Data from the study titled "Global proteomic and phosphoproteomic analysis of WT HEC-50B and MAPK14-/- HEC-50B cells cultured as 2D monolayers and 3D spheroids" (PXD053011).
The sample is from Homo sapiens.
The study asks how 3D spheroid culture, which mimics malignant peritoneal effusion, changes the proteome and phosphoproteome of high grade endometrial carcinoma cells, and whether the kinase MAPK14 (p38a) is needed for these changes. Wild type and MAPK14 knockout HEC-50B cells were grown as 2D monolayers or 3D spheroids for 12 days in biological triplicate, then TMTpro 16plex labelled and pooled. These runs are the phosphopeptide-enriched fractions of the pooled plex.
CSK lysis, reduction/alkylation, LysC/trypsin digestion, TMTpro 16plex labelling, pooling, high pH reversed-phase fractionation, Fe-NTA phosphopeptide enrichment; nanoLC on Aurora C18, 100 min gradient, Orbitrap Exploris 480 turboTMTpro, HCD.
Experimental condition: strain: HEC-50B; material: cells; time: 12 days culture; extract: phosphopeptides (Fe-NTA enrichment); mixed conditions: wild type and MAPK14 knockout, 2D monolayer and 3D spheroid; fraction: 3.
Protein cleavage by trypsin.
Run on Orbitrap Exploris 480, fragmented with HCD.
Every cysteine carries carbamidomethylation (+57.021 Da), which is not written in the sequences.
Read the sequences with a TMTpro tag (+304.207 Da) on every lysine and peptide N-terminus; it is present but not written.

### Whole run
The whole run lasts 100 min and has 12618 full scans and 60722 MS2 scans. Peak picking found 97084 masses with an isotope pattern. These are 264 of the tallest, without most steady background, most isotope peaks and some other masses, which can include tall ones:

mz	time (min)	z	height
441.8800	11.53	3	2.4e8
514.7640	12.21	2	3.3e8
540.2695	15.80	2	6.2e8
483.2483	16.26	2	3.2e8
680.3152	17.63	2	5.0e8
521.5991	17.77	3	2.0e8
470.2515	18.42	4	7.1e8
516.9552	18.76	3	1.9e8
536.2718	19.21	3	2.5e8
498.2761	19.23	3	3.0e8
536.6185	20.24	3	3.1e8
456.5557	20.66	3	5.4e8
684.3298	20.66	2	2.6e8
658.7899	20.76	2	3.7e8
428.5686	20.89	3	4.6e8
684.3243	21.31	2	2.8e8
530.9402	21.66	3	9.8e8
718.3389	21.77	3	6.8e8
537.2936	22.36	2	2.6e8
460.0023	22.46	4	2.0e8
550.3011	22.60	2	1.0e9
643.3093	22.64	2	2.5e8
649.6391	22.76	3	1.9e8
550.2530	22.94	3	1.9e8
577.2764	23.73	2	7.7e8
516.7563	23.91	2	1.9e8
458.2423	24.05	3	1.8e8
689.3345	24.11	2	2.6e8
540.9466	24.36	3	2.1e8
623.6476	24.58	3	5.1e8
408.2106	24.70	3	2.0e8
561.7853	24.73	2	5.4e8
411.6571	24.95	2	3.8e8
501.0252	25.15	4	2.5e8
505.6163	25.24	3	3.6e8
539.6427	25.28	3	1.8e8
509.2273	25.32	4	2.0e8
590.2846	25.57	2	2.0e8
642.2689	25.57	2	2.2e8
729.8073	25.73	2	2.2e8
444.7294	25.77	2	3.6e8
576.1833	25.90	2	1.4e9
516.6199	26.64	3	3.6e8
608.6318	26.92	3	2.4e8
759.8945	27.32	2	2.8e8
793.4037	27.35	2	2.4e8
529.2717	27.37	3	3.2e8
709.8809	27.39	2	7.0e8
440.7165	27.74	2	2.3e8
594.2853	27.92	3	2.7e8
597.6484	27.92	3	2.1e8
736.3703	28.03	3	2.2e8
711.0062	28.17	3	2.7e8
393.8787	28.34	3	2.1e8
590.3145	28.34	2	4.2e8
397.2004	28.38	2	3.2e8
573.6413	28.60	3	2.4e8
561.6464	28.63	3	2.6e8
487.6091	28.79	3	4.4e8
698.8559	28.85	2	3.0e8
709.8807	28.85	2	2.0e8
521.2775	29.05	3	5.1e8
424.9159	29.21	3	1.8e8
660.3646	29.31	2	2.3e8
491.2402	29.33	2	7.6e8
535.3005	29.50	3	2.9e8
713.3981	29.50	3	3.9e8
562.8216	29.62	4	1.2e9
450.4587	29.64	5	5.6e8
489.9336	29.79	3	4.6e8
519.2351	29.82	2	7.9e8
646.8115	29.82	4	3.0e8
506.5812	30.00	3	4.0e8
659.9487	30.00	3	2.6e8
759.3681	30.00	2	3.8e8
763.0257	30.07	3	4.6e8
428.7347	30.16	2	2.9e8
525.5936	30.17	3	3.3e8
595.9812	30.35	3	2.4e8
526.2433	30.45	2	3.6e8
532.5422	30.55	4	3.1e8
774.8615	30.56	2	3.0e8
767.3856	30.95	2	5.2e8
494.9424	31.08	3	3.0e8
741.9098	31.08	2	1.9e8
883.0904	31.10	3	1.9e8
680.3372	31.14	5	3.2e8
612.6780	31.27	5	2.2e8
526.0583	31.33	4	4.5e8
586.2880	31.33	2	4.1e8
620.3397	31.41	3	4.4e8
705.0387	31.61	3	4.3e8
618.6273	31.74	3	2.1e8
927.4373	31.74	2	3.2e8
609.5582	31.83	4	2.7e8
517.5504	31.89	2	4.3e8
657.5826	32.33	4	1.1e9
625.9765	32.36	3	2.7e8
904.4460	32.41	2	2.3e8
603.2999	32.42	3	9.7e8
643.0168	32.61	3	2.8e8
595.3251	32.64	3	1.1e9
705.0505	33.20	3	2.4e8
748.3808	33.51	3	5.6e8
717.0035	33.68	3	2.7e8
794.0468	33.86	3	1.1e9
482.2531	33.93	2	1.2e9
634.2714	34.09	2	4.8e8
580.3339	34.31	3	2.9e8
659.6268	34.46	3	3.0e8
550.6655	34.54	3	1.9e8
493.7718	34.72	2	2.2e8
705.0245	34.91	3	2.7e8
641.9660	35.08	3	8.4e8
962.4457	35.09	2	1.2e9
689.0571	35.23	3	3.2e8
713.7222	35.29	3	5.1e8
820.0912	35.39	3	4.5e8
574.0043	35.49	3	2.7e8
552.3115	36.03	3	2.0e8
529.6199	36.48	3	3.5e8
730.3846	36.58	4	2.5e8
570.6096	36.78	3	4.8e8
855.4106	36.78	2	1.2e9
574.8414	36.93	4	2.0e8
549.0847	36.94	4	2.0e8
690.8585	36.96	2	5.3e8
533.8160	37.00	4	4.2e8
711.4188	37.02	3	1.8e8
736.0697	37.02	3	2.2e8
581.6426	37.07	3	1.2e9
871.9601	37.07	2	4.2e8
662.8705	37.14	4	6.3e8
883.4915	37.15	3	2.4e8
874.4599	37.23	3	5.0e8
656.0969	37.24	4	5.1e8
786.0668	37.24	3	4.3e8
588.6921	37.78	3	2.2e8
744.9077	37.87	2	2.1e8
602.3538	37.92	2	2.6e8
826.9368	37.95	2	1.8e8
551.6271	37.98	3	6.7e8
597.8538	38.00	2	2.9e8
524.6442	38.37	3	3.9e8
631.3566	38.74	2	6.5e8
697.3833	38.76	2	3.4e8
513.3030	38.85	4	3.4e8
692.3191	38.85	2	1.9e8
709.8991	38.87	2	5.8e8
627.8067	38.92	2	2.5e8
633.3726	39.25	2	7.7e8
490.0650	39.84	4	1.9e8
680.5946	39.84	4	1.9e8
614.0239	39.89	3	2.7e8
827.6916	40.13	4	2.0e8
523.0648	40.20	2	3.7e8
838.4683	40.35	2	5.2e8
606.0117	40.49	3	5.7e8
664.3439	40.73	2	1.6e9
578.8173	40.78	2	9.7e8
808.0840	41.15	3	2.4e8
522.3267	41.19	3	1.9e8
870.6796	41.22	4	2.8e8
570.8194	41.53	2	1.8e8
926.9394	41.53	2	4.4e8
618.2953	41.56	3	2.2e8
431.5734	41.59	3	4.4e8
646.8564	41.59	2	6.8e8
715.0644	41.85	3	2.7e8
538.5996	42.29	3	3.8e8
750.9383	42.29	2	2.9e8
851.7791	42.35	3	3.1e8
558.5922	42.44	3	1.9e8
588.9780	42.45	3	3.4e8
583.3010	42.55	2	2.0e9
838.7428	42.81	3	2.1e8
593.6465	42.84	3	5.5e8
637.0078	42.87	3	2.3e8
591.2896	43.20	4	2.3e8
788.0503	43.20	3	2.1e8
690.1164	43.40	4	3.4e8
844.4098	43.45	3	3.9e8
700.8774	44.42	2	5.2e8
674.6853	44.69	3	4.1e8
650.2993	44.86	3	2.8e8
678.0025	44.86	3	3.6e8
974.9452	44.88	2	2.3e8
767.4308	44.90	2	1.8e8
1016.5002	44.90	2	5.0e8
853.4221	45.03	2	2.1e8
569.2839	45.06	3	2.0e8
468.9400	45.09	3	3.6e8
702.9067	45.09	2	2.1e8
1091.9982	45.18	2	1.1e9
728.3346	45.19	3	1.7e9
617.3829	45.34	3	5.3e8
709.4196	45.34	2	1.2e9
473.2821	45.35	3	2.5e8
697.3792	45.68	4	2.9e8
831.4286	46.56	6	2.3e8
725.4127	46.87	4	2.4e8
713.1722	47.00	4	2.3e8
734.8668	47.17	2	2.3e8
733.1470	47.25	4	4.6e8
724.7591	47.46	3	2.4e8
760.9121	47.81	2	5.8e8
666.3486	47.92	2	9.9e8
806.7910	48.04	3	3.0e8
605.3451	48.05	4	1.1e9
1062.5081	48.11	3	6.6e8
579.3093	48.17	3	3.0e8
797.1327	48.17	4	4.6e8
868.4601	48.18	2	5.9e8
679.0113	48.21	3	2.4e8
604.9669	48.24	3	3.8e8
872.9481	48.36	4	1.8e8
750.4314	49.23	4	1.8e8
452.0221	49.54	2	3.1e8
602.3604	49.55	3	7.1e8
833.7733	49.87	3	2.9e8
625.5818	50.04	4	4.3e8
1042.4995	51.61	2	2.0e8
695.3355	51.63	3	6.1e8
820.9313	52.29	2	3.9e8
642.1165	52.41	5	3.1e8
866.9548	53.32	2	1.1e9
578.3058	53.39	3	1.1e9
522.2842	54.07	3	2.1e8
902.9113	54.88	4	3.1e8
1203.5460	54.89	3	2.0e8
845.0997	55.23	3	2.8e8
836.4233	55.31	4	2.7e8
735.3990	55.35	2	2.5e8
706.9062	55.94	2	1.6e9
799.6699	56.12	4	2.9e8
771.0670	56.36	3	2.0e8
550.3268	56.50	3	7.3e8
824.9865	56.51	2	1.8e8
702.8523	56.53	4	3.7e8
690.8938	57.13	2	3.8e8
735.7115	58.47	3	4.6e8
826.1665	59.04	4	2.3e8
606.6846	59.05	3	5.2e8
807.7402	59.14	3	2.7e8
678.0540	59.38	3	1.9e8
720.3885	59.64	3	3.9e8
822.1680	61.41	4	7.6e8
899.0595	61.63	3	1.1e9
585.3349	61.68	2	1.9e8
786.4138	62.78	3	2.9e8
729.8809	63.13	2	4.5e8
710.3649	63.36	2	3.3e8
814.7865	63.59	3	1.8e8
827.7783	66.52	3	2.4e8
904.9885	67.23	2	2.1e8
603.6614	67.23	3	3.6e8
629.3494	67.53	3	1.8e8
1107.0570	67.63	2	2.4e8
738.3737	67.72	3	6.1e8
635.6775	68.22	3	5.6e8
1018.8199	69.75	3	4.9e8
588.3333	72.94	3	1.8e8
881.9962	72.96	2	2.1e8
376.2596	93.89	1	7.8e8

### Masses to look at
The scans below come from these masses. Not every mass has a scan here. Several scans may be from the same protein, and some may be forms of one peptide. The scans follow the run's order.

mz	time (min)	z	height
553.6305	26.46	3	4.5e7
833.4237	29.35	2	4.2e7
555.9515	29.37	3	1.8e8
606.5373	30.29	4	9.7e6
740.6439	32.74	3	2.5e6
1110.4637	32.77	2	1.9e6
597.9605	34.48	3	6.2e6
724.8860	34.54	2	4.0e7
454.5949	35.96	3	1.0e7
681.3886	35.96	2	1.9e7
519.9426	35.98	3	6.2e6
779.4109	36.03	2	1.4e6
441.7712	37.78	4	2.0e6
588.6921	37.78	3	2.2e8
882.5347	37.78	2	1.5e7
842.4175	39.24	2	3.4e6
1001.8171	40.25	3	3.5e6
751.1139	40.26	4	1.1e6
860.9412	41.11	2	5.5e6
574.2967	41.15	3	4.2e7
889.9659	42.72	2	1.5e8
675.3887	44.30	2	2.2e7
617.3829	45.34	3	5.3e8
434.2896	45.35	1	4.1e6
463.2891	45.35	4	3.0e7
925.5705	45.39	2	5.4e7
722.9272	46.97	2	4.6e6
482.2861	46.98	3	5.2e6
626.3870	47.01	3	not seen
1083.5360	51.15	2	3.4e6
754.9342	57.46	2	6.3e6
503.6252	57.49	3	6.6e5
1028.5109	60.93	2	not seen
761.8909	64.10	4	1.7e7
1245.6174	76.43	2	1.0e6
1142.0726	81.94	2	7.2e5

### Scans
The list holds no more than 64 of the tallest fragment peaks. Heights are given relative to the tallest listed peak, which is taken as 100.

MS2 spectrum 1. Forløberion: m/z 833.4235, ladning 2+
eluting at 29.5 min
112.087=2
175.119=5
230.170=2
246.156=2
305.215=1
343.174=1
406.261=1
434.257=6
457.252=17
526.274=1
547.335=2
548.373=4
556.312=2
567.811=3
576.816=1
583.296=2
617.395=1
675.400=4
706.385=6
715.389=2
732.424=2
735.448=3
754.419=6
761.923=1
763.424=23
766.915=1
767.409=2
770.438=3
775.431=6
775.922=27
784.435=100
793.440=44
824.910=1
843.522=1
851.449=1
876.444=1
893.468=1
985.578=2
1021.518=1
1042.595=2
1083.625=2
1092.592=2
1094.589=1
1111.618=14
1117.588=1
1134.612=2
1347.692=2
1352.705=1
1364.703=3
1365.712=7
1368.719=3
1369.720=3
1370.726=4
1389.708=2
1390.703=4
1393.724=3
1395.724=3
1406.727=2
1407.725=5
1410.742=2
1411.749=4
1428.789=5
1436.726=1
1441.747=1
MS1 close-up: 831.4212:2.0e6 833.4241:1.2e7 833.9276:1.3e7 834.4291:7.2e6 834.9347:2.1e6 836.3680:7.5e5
Identified fragments:
m/z 175.12: y1
m/z 246.16: y2
m/z 457.25: y4
m/z 434.26: b1
m/z 675.40: b3
m/z 732.42: b4
m/z 985.58: b6
m/z 1042.60: b7
m/z 343.17: y3-NH3
m/z 526.27: y5-H3PO4
m/z 583.30: y6-H3PO4
m/z 893.47: y9-H3PO4
m/z 1134.61: y11-H3PO4
m/z 567.81: y11-H3PO4++
m/z 715.39: b4-NH3
m/z 1111.62: b8-H3PO4
m/z 556.31: b8-H3PO4++
m/z 406.26: a1
m/z 784.44: p-H3PO4++
m/z 824.91: p-NH3++
m/z 112.09: imm. R-NH3
m/z 305.22: whole tag
ID: ELQGPRGS(+79.97)PNAR
Match probability: 99%
Close rivals: none

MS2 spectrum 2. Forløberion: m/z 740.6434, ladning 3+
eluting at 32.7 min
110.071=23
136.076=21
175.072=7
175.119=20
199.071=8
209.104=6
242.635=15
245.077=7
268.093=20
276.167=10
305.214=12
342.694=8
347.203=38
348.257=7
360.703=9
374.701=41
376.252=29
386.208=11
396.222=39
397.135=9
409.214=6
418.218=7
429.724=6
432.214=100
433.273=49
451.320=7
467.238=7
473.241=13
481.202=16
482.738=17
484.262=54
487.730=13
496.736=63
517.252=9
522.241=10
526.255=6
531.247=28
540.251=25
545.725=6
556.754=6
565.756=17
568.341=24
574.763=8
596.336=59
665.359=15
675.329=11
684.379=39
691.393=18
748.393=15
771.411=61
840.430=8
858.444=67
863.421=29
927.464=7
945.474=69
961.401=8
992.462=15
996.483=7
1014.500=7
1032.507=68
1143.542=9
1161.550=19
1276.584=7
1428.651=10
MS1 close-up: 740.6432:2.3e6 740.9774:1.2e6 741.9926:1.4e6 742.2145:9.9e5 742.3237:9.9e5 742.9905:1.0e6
Identified fragments:
m/z 175.12: y1
m/z 276.17: y2
m/z 347.20: y3
m/z 484.26: y4
m/z 242.64: y4++
m/z 684.38: y6
m/z 342.69: y6++
m/z 771.41: y7
m/z 386.21: y7++
m/z 858.44: y8
m/z 429.72: y8++
m/z 945.47: y9
m/z 473.24: y9++
m/z 1032.51: y10
m/z 1161.55: y11
m/z 1276.58: y12
m/z 376.25: b1
m/z 433.27: b2
m/z 596.34: b3
m/z 467.24: y4-NH3
m/z 840.43: y8-H2O
m/z 927.46: y9-H2O
m/z 1014.50: y10-H2O
m/z 1143.54: y11-H2O
m/z 665.36: b4-H3PO4
m/z 961.40: b6-H3PO4
m/z 348.26: a1
m/z 568.34: a3
m/z 175.07: int. SS
m/z 209.10: int. HA
m/z 245.08: int. DE
m/z 110.07: imm. H
m/z 136.08: imm. Y
m/z 305.21: whole tag
ID: AGYS(+79.97)T(+79.97)DESSSSSLHATR
Match probability: 99%
Close rivals: none

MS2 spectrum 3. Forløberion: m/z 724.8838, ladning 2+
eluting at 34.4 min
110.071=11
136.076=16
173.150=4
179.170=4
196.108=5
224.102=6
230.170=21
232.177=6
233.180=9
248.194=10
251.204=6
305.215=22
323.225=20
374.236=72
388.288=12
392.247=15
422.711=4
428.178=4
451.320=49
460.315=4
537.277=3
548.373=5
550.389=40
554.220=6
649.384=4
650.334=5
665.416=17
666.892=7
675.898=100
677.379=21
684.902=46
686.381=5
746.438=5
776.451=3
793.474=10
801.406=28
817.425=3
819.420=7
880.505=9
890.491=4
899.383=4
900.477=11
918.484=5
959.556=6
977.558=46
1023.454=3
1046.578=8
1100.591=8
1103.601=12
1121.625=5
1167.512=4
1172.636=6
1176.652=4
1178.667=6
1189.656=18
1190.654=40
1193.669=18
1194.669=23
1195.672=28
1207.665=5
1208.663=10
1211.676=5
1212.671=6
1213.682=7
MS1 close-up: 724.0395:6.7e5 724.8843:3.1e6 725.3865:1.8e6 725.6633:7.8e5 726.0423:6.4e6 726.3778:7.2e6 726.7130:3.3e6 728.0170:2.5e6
Identified fragments:
m/z 451.32: y1
m/z 550.39: y2
m/z 665.42: y3
m/z 793.47: y4
m/z 880.51: y5
m/z 977.56: y6
m/z 899.38: b5
m/z 776.45: y4-NH3
m/z 959.56: y6-H2O
m/z 686.38: b4-H3PO4
m/z 801.41: b5-H3PO4
m/z 900.48: b6-H3PO4
m/z 675.90: p-H3PO4++
m/z 428.18: int. PSQD
m/z 305.22: whole tag
ID: S(+79.97)PSQDVK
Match probability: 99%
Close rivals: none

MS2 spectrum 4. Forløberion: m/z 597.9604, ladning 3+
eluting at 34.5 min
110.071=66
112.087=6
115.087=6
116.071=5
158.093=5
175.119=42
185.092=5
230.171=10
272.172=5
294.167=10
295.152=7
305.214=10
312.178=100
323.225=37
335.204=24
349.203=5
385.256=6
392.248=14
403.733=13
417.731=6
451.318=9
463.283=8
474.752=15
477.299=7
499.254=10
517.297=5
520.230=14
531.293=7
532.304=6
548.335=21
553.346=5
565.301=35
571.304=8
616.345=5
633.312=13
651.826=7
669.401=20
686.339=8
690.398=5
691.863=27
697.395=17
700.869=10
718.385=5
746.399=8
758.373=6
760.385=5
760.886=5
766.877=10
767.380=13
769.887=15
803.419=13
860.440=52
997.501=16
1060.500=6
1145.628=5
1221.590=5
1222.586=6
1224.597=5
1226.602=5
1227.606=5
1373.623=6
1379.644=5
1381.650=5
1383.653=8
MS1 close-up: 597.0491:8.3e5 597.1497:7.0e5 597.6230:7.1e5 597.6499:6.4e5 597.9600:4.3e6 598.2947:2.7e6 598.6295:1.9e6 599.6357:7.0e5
Identified fragments:
m/z 175.12: y1
m/z 520.23: y5
m/z 633.31: y6
m/z 746.40: y7
m/z 803.42: y8
m/z 860.44: y9
m/z 997.50: y10
m/z 499.25: y10++
m/z 392.25: b1
m/z 158.09: y1-NH3
m/z 651.83: y13-H3PO4++
m/z 697.40: b4-H3PO4
m/z 349.20: b4-H3PO4++
m/z 417.73: b5-H3PO4++
m/z 474.75: b7-H3PO4++
m/z 531.29: b8-H3PO4++
m/z 616.35: b10-H3PO4++
m/z 760.39: b13-H3PO4++
m/z 565.30: p-H3PO4+++
m/z 110.07: imm. H
m/z 112.09: imm. R-NH3
m/z 305.21: whole tag
m/z 760.89: b13-H3PO4++ isotope
ID: SHS(+79.97)VHGGLLGAGCR
Match probability: 99%
Close rivals: none

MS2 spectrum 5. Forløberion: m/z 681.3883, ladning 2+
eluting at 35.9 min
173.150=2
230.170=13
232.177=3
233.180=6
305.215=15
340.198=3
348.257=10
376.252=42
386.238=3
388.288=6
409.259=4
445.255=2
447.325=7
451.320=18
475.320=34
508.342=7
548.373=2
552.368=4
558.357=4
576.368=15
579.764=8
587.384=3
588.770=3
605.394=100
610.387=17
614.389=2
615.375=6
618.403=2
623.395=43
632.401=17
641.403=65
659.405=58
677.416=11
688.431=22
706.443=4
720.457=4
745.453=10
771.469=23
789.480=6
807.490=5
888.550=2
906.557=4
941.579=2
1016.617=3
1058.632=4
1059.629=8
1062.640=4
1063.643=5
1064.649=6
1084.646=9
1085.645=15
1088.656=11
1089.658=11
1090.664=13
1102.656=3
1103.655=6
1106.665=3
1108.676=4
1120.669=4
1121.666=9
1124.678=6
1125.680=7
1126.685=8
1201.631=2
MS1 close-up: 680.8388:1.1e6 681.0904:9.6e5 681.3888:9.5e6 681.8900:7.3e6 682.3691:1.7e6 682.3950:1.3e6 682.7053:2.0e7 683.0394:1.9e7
Identified fragments:
m/z 451.32: y1
m/z 508.34: y2
m/z 605.39: y3
m/z 376.25: b1
m/z 475.32: b2
m/z 576.37: b3
m/z 587.38: y3-H2O
m/z 688.43: y4-H3PO4
m/z 789.48: y5-H3PO4
m/z 888.55: y6-H3PO4
m/z 558.36: b3-H2O
m/z 659.41: b4-H3PO4
m/z 348.26: a1
m/z 447.33: a2
m/z 548.37: a3
m/z 632.40: p-H3PO4++
m/z 305.22: whole tag
ID: AVTT(+79.97)PGK
Match probability: 98%
Close rivals: none

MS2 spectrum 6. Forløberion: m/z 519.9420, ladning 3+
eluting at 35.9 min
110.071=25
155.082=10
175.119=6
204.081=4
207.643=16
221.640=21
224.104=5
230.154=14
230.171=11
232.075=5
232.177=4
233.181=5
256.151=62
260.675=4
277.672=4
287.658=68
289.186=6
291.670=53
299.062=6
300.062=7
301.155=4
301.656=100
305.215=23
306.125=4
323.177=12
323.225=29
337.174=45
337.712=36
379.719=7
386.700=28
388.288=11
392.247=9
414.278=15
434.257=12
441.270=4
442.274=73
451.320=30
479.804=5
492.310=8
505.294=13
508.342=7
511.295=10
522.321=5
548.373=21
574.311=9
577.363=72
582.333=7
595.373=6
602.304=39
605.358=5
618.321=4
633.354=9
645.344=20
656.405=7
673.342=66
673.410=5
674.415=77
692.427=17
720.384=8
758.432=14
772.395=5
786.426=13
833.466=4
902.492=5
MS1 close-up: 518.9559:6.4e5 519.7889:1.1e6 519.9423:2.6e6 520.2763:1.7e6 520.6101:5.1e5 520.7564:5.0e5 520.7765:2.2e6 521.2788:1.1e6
Identified fragments:
m/z 451.32: y1
m/z 618.32: y2
m/z 772.40: y4
m/z 386.70: y4++
m/z 442.27: b1
m/z 221.64: b1++
m/z 602.30: b2
m/z 301.66: b2++
m/z 673.34: b3
m/z 337.17: b3++
m/z 786.43: b4
m/z 260.68: y2-H3PO4++
m/z 577.36: y3-H3PO4
m/z 289.19: y3-H3PO4++
m/z 674.42: y4-H3PO4
m/z 337.71: y4-H3PO4++
m/z 414.28: a1
m/z 574.31: a2
m/z 645.34: a3
m/z 758.43: a4
m/z 155.08: int. PG
m/z 204.08: int. CA-CO
m/z 232.08: int. CA
m/z 110.07: imm. H
m/z 305.22: whole tag
ID: HCAIPGS(+79.97)K
Match probability: 99%
Close rivals: none

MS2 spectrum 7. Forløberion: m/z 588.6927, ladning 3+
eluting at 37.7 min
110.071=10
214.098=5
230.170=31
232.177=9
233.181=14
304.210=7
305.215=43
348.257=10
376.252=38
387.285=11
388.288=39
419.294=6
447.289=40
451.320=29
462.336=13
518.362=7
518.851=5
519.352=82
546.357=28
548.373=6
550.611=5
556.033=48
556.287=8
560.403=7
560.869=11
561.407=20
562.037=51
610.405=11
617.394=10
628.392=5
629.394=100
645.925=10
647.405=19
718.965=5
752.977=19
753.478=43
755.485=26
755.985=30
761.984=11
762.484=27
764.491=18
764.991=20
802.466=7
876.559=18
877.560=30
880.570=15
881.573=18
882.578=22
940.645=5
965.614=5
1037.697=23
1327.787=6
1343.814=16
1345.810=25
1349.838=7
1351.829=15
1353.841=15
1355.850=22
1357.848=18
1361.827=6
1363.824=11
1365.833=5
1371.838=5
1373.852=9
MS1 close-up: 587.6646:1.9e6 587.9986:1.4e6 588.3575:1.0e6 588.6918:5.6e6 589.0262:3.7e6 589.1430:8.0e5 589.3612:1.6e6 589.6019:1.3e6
Identified fragments:
m/z 451.32: y1
m/z 940.65: y3
m/z 1037.70: y4
m/z 519.35: y4++
m/z 376.25: b1
m/z 447.29: b2
m/z 546.36: b3
m/z 560.87: y5-H3PO4++
m/z 610.41: y6-H3PO4++
m/z 645.93: y7-H3PO4++
m/z 629.39: b4-H3PO4
m/z 348.26: a1
m/z 419.29: a2
m/z 518.36: a3
m/z 556.03: p-H3PO4+++
m/z 305.22: whole tag
ID: AAVT(+79.97)PGKK
Match probability: 99%
Close rivals: none

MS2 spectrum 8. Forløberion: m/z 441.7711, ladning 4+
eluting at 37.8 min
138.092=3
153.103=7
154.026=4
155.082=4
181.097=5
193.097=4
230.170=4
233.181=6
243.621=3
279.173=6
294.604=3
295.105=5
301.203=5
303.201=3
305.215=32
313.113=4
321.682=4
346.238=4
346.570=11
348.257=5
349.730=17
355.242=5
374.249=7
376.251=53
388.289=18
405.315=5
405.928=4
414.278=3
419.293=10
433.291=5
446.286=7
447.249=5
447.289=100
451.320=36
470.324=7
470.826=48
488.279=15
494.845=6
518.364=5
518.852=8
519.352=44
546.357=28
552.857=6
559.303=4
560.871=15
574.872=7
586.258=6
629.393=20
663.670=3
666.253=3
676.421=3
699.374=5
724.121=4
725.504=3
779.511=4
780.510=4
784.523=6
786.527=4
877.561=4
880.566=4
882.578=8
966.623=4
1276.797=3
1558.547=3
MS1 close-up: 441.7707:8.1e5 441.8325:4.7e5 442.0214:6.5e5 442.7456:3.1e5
Same neutral mass as scan 7, at another charge and at about the same time. The peaks in common include scan 7's b1, b2, b3, y1 and y4++.
Identified fragments:
m/z 451.32: y1
m/z 470.83: y3++
m/z 519.35: y4++
m/z 346.57: y4+++
m/z 376.25: b1
m/z 447.29: b2
m/z 546.36: b3
m/z 560.87: y5-H3PO4++
m/z 629.39: b4-H3PO4
m/z 348.26: a1
m/z 419.29: a2
m/z 518.36: a3
m/z 155.08: int. PG
m/z 305.22: whole tag
ID: AAVT(+79.97)PGKK
Match probability: 99%
Close rivals: none

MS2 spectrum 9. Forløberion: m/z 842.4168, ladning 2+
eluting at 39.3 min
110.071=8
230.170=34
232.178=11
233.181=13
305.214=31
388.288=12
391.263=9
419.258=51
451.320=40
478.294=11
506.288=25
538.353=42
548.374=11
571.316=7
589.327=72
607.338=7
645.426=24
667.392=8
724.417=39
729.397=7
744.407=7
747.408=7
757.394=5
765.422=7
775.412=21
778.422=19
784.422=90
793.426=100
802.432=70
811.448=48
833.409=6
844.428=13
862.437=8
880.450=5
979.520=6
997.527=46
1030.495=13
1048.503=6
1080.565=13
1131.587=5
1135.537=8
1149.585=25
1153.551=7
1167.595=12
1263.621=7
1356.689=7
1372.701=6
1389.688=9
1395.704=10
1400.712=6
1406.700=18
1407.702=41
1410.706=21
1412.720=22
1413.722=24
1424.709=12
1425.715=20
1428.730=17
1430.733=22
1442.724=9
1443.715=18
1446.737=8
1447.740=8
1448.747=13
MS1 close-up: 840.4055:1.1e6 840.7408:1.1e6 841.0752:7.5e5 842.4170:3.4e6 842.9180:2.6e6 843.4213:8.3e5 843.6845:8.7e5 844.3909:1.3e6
Identified fragments:
m/z 451.32: y1
m/z 538.35: y2
m/z 667.39: y3
m/z 724.42: y4
m/z 811.45: y5
m/z 997.53: y6
m/z 419.26: b1
m/z 506.29: b2
m/z 979.52: y6-H2O
m/z 1080.57: y7-H3PO4
m/z 1167.60: y8-H3PO4
m/z 589.33: b3-H3PO4
m/z 775.41: b4-H3PO4
m/z 862.44: b5-H3PO4
m/z 1048.50: b7-H3PO4
m/z 1135.54: b8-H3PO4
m/z 391.26: a1
m/z 478.29: a2
m/z 793.43: p-H3PO4++
m/z 833.41: p-H2O++
m/z 305.21: whole tag
ID: NST(+79.97)WSGESK
Match probability: 75%
Close rivals: NSTWS(+79.97)GESK [25%]

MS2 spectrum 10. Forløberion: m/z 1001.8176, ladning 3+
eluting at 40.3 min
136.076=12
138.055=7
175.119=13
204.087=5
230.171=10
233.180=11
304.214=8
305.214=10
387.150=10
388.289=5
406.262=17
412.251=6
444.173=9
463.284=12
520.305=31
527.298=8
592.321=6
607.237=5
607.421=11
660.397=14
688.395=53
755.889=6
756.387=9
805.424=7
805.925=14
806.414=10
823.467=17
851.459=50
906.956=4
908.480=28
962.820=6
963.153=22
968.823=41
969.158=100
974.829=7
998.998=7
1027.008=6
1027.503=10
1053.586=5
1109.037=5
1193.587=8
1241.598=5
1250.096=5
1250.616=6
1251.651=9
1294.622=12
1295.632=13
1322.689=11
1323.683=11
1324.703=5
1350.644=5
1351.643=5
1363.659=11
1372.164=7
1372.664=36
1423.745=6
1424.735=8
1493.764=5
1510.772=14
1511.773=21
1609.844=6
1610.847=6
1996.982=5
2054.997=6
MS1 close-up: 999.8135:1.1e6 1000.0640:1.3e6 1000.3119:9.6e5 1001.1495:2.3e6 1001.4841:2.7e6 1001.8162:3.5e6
Identified fragments:
m/z 175.12: y1
m/z 607.42: y2
m/z 304.21: y2++
m/z 412.25: y4++
m/z 1053.59: y6
m/z 527.30: y6++
m/z 406.26: b1
m/z 463.28: b2
m/z 520.31: b3
m/z 688.40: b5
m/z 851.46: b6
m/z 908.48: b7
m/z 1294.62: b11
m/z 1251.65: y8-H3PO4
m/z 1322.69: y9-H3PO4
m/z 1423.75: y10-H3PO4
m/z 1510.77: y11-H3PO4
m/z 755.89: y11-H3PO4++
m/z 1609.84: y12-H3PO4
m/z 805.42: y12-H3PO4++
m/z 1027.01: y17-H3PO4++
m/z 660.40: a5
m/z 823.47: a6
m/z 387.15: int. PSSD
m/z 136.08: imm. Y
m/z 305.21: whole tag
m/z 756.39: y11-H3PO4++ isotope
m/z 805.93: y12-H3PO4++ isotope
m/z 1027.50: y17-H3PO4++ isotope
m/z 1295.63: b11 isotope
m/z 1323.68: y9-H3PO4 isotope
m/z 1511.77: y11-H3PO4 isotope
m/z 1610.85: y12-H3PO4 isotope
ID: TGGPAYGPSSDVSTAS(+79.97)ETESEKR selected as M+2
Match probability: 95%
Close rivals: none

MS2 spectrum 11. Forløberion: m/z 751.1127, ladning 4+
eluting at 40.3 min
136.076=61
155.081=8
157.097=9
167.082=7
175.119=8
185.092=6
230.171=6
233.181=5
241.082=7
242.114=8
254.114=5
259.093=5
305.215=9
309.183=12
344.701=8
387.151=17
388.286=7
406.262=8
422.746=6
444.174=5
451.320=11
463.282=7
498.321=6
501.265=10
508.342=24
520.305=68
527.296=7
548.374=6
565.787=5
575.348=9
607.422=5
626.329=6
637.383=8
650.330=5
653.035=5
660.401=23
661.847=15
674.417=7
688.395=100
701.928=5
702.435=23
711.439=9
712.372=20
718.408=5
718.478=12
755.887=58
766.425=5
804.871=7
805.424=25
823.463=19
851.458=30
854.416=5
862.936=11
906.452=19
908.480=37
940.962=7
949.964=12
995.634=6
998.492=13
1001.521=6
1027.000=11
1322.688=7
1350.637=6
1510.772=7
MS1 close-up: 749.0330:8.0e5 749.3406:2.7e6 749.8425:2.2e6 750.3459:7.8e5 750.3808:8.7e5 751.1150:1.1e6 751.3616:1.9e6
Identified fragments:
m/z 175.12: y1
m/z 607.42: y2
m/z 527.30: y6++
m/z 804.87: y11++
m/z 854.42: y12++
m/z 406.26: b1
m/z 463.28: b2
m/z 520.31: b3
m/z 688.40: b5
m/z 851.46: b6
m/z 908.48: b7
m/z 626.33: y8-H3PO4++
m/z 1322.69: y9-H3PO4
m/z 661.85: y9-H3PO4++
m/z 712.37: y10-H3PO4++
m/z 1510.77: y11-H3PO4
m/z 755.89: y11-H3PO4++
m/z 805.42: y12-H3PO4++
m/z 862.94: y13-H3PO4++
m/z 906.45: y14-H3PO4++
m/z 949.96: y15-H3PO4++
m/z 998.49: y16-H3PO4++
m/z 1027.00: y17-H3PO4++
m/z 660.40: a5
m/z 823.46: a6
m/z 155.08: int. GP
m/z 157.10: int. PS-CO
m/z 167.08: int. PS-H2O
m/z 185.09: int. PS
m/z 242.11: int. GPS
m/z 387.15: int. PSSD
m/z 136.08: imm. Y
m/z 305.22: whole tag
ID: TGGPAYGPSSDVSTAS(+79.97)ETESEKR
Match probability: 85%
Close rivals: TGGPAYGPSSDVSTASETES(+79.97)EKR [5%]

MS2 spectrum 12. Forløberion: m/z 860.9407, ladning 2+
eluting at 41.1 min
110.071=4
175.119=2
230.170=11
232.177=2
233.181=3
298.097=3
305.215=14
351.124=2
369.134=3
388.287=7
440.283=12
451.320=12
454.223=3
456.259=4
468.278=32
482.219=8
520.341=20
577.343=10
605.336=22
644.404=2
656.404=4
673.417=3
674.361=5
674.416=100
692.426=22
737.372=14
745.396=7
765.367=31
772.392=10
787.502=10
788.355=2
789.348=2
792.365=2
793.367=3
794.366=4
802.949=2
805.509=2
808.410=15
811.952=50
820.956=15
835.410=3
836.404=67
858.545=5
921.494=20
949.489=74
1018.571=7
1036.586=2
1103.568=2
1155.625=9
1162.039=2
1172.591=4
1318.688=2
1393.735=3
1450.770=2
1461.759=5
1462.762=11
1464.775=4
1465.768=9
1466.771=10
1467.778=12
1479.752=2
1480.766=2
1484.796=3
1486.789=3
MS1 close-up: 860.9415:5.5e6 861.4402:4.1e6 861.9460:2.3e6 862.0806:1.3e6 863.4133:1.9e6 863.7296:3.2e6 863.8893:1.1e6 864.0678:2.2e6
Compared with scan 6, this peptide measures about 163.06 Da heavier. Shared peaks include scan 6's y1 and y4. Shifted by that mass: scan 6's b1 to 605.34 (b2 here), b2 to 765.37 (b3 here), b3 to 836.40 (b4 here), b4 to 949.49 (b5 here).
Identified fragments:
m/z 451.32: y1
m/z 772.39: y4
m/z 468.28: b1
m/z 605.34: b2
m/z 765.37: b3
m/z 836.40: b4
m/z 949.49: b5
m/z 1103.57: b7
m/z 520.34: y2-H3PO4
m/z 674.42: y4-H3PO4
m/z 787.50: y5-H3PO4
m/z 858.55: y6-H3PO4
m/z 1018.57: y7-H3PO4
m/z 1155.63: y8-H3PO4
m/z 1172.59: b8-H3PO4
m/z 440.28: a1
m/z 577.34: a2
m/z 737.37: a3
m/z 808.41: a4
m/z 921.49: a5
m/z 811.95: p-H3PO4++
m/z 298.10: int. HC
m/z 369.13: int. HCA
m/z 482.22: int. HCAI
m/z 110.07: imm. H
m/z 305.22: whole tag
ID: YHCAIPGS(+79.97)K
Match probability: 99%
Close rivals: none

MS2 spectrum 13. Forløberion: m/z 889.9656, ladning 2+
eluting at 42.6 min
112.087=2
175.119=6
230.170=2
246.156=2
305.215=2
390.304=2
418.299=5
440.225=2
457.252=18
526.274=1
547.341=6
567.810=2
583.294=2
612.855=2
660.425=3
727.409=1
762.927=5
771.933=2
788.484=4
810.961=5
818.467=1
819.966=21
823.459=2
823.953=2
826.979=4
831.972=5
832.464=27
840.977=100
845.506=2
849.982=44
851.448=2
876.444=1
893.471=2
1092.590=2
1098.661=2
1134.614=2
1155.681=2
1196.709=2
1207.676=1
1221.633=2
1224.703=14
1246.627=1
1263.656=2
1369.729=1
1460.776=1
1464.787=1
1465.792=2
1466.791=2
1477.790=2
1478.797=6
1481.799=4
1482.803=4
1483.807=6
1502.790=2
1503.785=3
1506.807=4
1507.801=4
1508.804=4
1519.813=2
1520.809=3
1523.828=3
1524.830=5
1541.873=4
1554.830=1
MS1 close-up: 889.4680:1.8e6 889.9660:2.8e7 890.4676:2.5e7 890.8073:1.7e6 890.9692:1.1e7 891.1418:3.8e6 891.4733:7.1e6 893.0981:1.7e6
Relative to scan 1, this peptide measures about 113.08 Da heavier. Recurring here: that scan's y1, y2 and y4. Moved by the same mass: that scan's b1 to 547.34 (b2 here), b3 to 788.48 (b4 here), b4 to 845.51 (b5 here), b6 to 1098.66 (b7 here), b7 to 1155.68 (b8 here).
Identified fragments:
m/z 175.12: y1
m/z 246.16: y2
m/z 457.25: y4
m/z 418.30: b1
m/z 547.34: b2
m/z 660.43: b3
m/z 788.48: b4
m/z 845.51: b5
m/z 1098.66: b7
m/z 1155.68: b8
m/z 440.23: y4-NH3
m/z 526.27: y5-H3PO4
m/z 583.29: y6-H3PO4
m/z 893.47: y9-H3PO4
m/z 1134.61: y11-H3PO4
m/z 567.81: y11-H3PO4++
m/z 1263.66: y12-H3PO4
m/z 1224.70: b9-H3PO4
m/z 612.86: b9-H3PO4++
m/z 390.30: a1
m/z 840.98: p-H3PO4++
m/z 112.09: imm. R-NH3
m/z 305.22: whole tag
ID: LELQGPRGS(+79.97)PNAR
Match probability: 99%
Close rivals: none

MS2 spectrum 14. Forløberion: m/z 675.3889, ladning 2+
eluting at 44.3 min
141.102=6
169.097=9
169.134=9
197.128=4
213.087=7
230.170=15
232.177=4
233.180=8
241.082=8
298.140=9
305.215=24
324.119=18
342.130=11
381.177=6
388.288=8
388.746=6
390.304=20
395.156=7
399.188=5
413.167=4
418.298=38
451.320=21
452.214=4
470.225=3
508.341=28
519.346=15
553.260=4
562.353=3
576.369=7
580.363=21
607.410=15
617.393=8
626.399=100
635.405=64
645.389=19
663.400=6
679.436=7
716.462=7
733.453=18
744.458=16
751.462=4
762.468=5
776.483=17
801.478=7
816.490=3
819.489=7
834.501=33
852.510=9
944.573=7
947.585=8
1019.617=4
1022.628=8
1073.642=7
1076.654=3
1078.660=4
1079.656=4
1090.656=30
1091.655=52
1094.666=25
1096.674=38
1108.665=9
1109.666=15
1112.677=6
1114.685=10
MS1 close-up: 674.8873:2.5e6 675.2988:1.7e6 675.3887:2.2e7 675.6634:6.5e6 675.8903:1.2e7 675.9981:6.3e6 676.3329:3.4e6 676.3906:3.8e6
Identified fragments:
m/z 451.32: y1
m/z 508.34: y2
m/z 607.41: y3
m/z 418.30: b1
m/z 519.35: b2
m/z 576.37: b3
m/z 733.45: y5-H3PO4
m/z 834.50: y6-H3PO4
m/z 645.39: b4-H3PO4
m/z 744.46: b5-H3PO4
m/z 801.48: b6-H3PO4
m/z 390.30: a1
m/z 626.40: p-H3PO4++
m/z 305.22: whole tag
ID: ITGS(+79.97)VGK
Match probability: 99%
Close rivals: none

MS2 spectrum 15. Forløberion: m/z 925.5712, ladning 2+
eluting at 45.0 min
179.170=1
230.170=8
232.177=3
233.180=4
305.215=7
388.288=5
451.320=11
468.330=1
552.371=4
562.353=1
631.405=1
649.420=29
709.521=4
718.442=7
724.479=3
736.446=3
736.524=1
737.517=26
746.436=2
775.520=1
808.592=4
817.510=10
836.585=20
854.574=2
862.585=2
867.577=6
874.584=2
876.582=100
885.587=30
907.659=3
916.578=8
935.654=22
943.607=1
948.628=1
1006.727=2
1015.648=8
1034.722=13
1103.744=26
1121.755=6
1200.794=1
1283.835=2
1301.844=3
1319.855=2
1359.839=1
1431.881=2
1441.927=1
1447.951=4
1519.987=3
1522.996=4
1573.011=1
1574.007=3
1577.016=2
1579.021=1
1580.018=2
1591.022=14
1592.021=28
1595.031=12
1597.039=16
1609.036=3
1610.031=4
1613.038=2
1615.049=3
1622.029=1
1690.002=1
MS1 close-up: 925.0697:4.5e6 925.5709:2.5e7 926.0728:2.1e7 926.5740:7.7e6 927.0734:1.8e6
Identified fragments:
m/z 451.32: y1
m/z 552.37: y2
m/z 649.42: y3
m/z 737.52: b1
m/z 836.59: b2
m/z 935.65: b3
m/z 1034.72: b4
m/z 631.41: y3-H2O
m/z 718.44: y4-H3PO4
m/z 817.51: y5-H3PO4
m/z 1015.65: y7-H3PO4
m/z 1103.74: b5-H3PO4
m/z 1200.79: b6-H3PO4
m/z 1301.84: b7-H3PO4
m/z 709.52: a1
m/z 808.59: a2
m/z 907.66: a3
m/z 1006.73: a4
m/z 876.58: p-H3PO4++
m/z 305.22: whole tag
ID: KVVVS(+79.97)PTK
Match probability: 99%
Close rivals: none

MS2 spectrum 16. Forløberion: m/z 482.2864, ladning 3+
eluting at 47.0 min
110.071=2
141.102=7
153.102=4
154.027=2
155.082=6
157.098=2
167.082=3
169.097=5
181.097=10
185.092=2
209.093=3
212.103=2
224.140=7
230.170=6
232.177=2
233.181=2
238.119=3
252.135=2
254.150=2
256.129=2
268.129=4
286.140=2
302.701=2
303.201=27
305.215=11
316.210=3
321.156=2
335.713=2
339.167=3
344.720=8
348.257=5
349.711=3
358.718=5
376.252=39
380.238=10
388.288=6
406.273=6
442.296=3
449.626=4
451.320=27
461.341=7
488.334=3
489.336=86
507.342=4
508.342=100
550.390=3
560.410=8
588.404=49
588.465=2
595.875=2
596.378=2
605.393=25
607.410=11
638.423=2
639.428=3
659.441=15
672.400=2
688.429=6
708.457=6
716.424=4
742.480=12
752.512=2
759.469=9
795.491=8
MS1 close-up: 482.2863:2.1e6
Identified fragments:
m/z 451.32: y1
m/z 508.34: y2
m/z 605.39: y3
m/z 303.20: y3++
m/z 376.25: b1
m/z 489.34: b2
m/z 588.40: b3
m/z 659.44: b4
m/z 688.43: y4-H3PO4
m/z 344.72: y4-H3PO4++
m/z 759.47: y5-H3PO4
m/z 380.24: y5-H3PO4++
m/z 742.48: b5-H3PO4
m/z 348.26: a1
m/z 461.34: a2
m/z 560.41: a3
m/z 449.63: p-H3PO4+++
m/z 155.08: int. PG
m/z 305.22: whole tag
ID: ALVAT(+79.97)PGK
Match probability: 99%
Close rivals: none

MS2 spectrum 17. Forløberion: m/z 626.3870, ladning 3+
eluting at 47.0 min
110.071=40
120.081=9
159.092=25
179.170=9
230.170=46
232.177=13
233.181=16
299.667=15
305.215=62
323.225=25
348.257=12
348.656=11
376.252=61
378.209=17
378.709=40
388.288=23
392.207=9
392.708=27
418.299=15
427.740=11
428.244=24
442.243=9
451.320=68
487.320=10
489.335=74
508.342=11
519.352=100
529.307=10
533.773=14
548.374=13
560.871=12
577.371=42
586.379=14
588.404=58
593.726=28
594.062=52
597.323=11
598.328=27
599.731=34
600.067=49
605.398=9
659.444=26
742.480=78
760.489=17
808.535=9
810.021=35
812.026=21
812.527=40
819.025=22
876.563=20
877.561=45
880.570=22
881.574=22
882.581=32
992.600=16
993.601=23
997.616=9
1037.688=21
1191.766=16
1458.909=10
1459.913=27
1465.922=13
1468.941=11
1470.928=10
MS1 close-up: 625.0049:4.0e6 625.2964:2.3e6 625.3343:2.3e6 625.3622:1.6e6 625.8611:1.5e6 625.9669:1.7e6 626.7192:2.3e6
Against scan 16, this peptide measures about 432.30 Da heavier. The peaks in common include scan 16's b1, b2, b3, b4 and y1. Moved by the same mass, divided by the ion's charge: scan 16's y3 to 1037.69 (y4 here), y3++ to 519.35 (y4++ here).
Identified fragments:
m/z 451.32: y1
m/z 1037.69: y4
m/z 519.35: y4++
m/z 376.25: b1
m/z 489.34: b2
m/z 588.40: b3
m/z 659.44: b4
m/z 560.87: y5-H3PO4++
m/z 1191.77: y6-H3PO4
m/z 742.48: b5-H3PO4
m/z 348.26: a1
m/z 593.73: p-H3PO4+++
m/z 305.22: whole tag
m/z 594.06: p-H3PO4+++ isotope
ID: ALVAT(+79.97)PGKK
Match probability: 99%
Close rivals: none

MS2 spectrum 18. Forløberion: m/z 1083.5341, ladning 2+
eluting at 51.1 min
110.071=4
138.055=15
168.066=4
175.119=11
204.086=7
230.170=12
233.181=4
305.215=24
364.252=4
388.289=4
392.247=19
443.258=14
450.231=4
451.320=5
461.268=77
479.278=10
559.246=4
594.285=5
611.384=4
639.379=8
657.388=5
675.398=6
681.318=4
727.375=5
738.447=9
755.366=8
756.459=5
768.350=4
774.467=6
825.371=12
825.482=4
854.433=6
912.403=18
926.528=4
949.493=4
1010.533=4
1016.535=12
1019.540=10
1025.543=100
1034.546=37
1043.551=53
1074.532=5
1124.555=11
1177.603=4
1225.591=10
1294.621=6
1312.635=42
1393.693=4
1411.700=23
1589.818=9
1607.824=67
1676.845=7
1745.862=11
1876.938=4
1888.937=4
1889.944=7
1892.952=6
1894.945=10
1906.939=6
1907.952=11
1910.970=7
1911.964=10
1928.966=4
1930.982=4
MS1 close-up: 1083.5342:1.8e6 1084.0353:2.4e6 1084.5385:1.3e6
Identified fragments:
m/z 175.12: y1
m/z 450.23: y4
m/z 594.29: y6
m/z 681.32: y7
m/z 768.35: y8
m/z 825.37: y9
m/z 912.40: y10
m/z 1124.56: y12
m/z 1312.64: y14
m/z 1411.70: y15
m/z 1607.82: y17
m/z 392.25: b1
m/z 559.25: b2
m/z 755.37: b4
m/z 854.43: b5
m/z 1294.62: y14-H2O
m/z 1393.69: y15-H2O
m/z 1589.82: y17-H2O
m/z 1676.85: y18-H3PO4
m/z 461.27: b2-H3PO4
m/z 657.39: b4-H3PO4
m/z 756.46: b5-H3PO4
m/z 364.25: a1
m/z 727.38: a4
m/z 1034.55: p-H3PO4++
m/z 1074.53: p-H2O++
m/z 305.22: whole tag
ID: SS(+79.97)PVVSTVLSGSSGSSSTR
Match probability: 99%
Close rivals: none

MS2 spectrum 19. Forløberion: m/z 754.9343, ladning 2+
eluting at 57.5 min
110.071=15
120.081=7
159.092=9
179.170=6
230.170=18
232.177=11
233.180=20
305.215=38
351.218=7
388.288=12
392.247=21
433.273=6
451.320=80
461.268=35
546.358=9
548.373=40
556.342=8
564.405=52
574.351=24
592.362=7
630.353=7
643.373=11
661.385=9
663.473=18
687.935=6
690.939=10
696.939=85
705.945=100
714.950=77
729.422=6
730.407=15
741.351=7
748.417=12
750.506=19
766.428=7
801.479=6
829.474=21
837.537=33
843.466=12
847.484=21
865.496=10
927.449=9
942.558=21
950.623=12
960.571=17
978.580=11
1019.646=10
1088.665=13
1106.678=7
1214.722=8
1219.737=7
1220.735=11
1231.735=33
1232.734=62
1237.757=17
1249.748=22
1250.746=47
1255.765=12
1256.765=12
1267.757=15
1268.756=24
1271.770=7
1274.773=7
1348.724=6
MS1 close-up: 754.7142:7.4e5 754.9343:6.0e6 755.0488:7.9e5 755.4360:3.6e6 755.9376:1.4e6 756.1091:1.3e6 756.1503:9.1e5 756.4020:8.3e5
Identified fragments:
m/z 451.32: y1
m/z 564.41: y2
m/z 663.47: y3
m/z 750.51: y4
m/z 837.54: y5
m/z 950.62: y6
m/z 392.25: b1
m/z 1019.65: y7-H3PO4
m/z 461.27: b2-H3PO4
m/z 574.35: b3-H3PO4
m/z 661.39: b4-H3PO4
m/z 741.35: b4-H2O
m/z 748.42: b5-H3PO4
m/z 847.48: b6-H3PO4
m/z 927.45: b6-H2O
m/z 960.57: b7-H3PO4
m/z 705.95: p-H3PO4++
m/z 305.22: whole tag
ID: SS(+79.97)ISSVLK
Match probability: 99%
Close rivals: none

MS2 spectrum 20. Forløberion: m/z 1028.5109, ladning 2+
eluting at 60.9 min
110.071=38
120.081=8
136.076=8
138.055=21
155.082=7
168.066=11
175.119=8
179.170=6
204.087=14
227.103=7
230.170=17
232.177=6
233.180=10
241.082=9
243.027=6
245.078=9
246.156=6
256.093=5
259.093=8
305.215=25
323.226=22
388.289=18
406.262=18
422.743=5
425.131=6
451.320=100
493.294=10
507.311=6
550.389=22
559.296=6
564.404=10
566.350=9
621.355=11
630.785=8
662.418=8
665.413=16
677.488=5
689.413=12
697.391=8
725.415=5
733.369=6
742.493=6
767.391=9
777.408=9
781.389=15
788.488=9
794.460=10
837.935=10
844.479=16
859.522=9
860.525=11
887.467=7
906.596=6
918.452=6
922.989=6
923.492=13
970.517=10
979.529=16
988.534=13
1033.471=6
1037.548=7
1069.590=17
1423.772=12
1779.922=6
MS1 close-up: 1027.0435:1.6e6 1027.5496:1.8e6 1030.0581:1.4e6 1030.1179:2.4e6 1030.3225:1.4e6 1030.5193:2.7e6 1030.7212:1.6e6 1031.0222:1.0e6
Identified fragments:
m/z 451.32: y1
m/z 566.35: y2
m/z 697.39: y3
m/z 406.26: b1
m/z 507.31: b2
m/z 621.36: b3
m/z 777.41: b5-H3PO4
m/z 979.53: p-H3PO4++
m/z 305.22: whole tag
ID: TTNS(+79.97)SLEEIMDK
Match probability: 60%
Close rivals: TTNSS(+79.97)LEEIMDK [35%]

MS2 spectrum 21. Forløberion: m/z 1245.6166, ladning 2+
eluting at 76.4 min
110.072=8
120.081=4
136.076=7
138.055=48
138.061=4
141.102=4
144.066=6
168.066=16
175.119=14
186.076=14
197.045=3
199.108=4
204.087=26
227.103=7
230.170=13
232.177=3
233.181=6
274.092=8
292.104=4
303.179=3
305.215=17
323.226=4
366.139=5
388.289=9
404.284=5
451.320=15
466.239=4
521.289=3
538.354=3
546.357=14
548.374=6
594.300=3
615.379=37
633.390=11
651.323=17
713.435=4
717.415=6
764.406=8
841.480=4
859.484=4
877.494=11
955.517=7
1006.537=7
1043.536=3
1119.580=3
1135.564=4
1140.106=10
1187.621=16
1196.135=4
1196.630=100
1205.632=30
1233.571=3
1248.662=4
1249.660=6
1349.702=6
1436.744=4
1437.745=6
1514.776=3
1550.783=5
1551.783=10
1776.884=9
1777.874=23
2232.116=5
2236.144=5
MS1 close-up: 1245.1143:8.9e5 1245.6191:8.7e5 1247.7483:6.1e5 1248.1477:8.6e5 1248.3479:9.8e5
Identified fragments: no ion series assigned
ID: no peptide assigned

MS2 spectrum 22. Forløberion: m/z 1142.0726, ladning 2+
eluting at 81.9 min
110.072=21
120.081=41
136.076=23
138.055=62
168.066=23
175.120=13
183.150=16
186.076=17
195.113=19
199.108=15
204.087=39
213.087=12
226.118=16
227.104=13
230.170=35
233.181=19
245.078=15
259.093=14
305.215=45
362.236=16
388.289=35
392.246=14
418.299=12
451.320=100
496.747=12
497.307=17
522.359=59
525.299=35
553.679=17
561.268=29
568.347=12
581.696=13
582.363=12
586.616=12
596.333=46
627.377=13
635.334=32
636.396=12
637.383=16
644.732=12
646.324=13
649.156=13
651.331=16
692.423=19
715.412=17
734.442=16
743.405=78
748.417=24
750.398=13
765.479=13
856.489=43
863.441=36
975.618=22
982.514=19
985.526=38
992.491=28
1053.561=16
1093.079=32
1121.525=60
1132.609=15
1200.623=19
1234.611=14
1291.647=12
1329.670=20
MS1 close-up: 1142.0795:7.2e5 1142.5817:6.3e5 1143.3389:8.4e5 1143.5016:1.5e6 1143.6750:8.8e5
Identified fragments:
m/z 451.32: y1
m/z 522.36: y2
m/z 637.38: y3
m/z 362.24: b1
m/z 525.30: b2
m/z 596.33: b3
m/z 743.41: b4
m/z 856.49: b5
m/z 985.53: b6
m/z 1132.61: b7
m/z 748.42: y4-H2O
m/z 982.51: y6-H3PO4
m/z 1053.56: y7-H3PO4
m/z 1200.62: y8-H3PO4
m/z 1329.67: y9-H3PO4
m/z 497.31: a2
m/z 568.35: a3
m/z 715.41: a4
m/z 1093.08: p-H3PO4++
m/z 245.08: int. ED
m/z 120.08: imm. F
m/z 136.08: imm. Y
m/z 305.22: whole tag
ID: GYAFIEFAS(+79.97)FEDAK
Match probability: 90%
Close rivals: none

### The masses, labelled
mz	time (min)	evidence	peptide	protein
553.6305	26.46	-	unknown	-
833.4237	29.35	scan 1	ELQGPRGS(+79.97)PNAR	NCL
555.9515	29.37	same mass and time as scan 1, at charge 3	ELQGPRGS(+79.97)PNAR	NCL
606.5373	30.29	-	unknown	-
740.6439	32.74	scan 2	AGYS(+79.97)T(+79.97)DESSSSSLHATR	FXR2
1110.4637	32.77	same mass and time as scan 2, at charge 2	AGYS(+79.97)T(+79.97)DESSSSSLHATR	FXR2
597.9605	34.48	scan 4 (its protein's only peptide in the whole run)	SHS(+79.97)VHGGLLGAGCR	LRFN4 (rests on one peptide)
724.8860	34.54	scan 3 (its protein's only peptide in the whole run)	S(+79.97)PSQDVK	ZMIZ1 (or a close relative) (rests on one peptide)
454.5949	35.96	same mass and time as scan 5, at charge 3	AVTT(+79.97)PGK	NCL
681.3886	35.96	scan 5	AVTT(+79.97)PGK	NCL
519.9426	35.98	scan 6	HCAIPGS(+79.97)K	VPS13C
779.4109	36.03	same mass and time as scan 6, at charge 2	HCAIPGS(+79.97)K	VPS13C
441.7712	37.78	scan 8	AAVT(+79.97)PGKK	NCL
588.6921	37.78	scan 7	AAVT(+79.97)PGKK	NCL
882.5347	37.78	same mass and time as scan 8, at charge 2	AAVT(+79.97)PGKK	NCL
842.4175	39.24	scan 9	NST(+79.97)WSGESK (site uncertain)	NCL
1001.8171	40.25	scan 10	TGGPAYGPSSDVSTAS(+79.97)ETESEKR selected as M+2	FXR2
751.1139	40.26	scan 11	TGGPAYGPSSDVSTAS(+79.97)ETESEKR (site uncertain)	FXR2
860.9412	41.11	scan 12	YHCAIPGS(+79.97)K	VPS13C
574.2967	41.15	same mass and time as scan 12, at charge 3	YHCAIPGS(+79.97)K	VPS13C
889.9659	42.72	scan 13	LELQGPRGS(+79.97)PNAR	NCL
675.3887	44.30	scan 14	ITGS(+79.97)VGK	VPS13C
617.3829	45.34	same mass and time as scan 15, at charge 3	KVVVS(+79.97)PTK	NCL
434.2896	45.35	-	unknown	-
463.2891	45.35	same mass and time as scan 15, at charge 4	KVVVS(+79.97)PTK	NCL
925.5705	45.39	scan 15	KVVVS(+79.97)PTK	NCL
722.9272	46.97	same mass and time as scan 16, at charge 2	ALVAT(+79.97)PGK	NCL
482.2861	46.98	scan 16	ALVAT(+79.97)PGK	NCL
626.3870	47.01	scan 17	ALVAT(+79.97)PGKK	NCL
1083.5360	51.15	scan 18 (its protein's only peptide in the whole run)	SS(+79.97)PVVSTVLSGSSGSSSTR	SEC24B (rests on one peptide)
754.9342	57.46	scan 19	SS(+79.97)ISSVLK	FXR2 (or a close relative)
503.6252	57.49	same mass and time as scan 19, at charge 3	SS(+79.97)ISSVLK	FXR2 (or a close relative)
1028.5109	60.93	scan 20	TTNS(+79.97)SLEEIMDK (site uncertain)	VPS13C
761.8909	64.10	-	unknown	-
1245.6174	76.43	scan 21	unknown	-
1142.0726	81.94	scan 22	GYAFIEFAS(+79.97)FEDAK	NCL

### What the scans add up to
- Scans 1, 5, 7, 8, 9, 13, 15, 16, 17 and 22: 9 peptides of Nucleolin (NCL, P19338). These scans cover residues 63-70, 81-88, 103-109, 117-125, 478-486, 524-537 and 555-567 of its 710 residues.
- Scans 2, 10, 11 and 19: 3 peptides of RNA-binding protein FXR2 (FXR2, P51116). These scans cover residues 407-423, 438-460 and 505-512 of its 673 residues. 1 of the peptides could also come from a close relative.
- Scans 6, 12, 14 and 20: 4 peptides of Intermembrane lipid transfer protein VPS13C (VPS13C, Q709C8). These scans cover residues 733-744, 3481-3487 and 3634-3642 of its 3753 residues.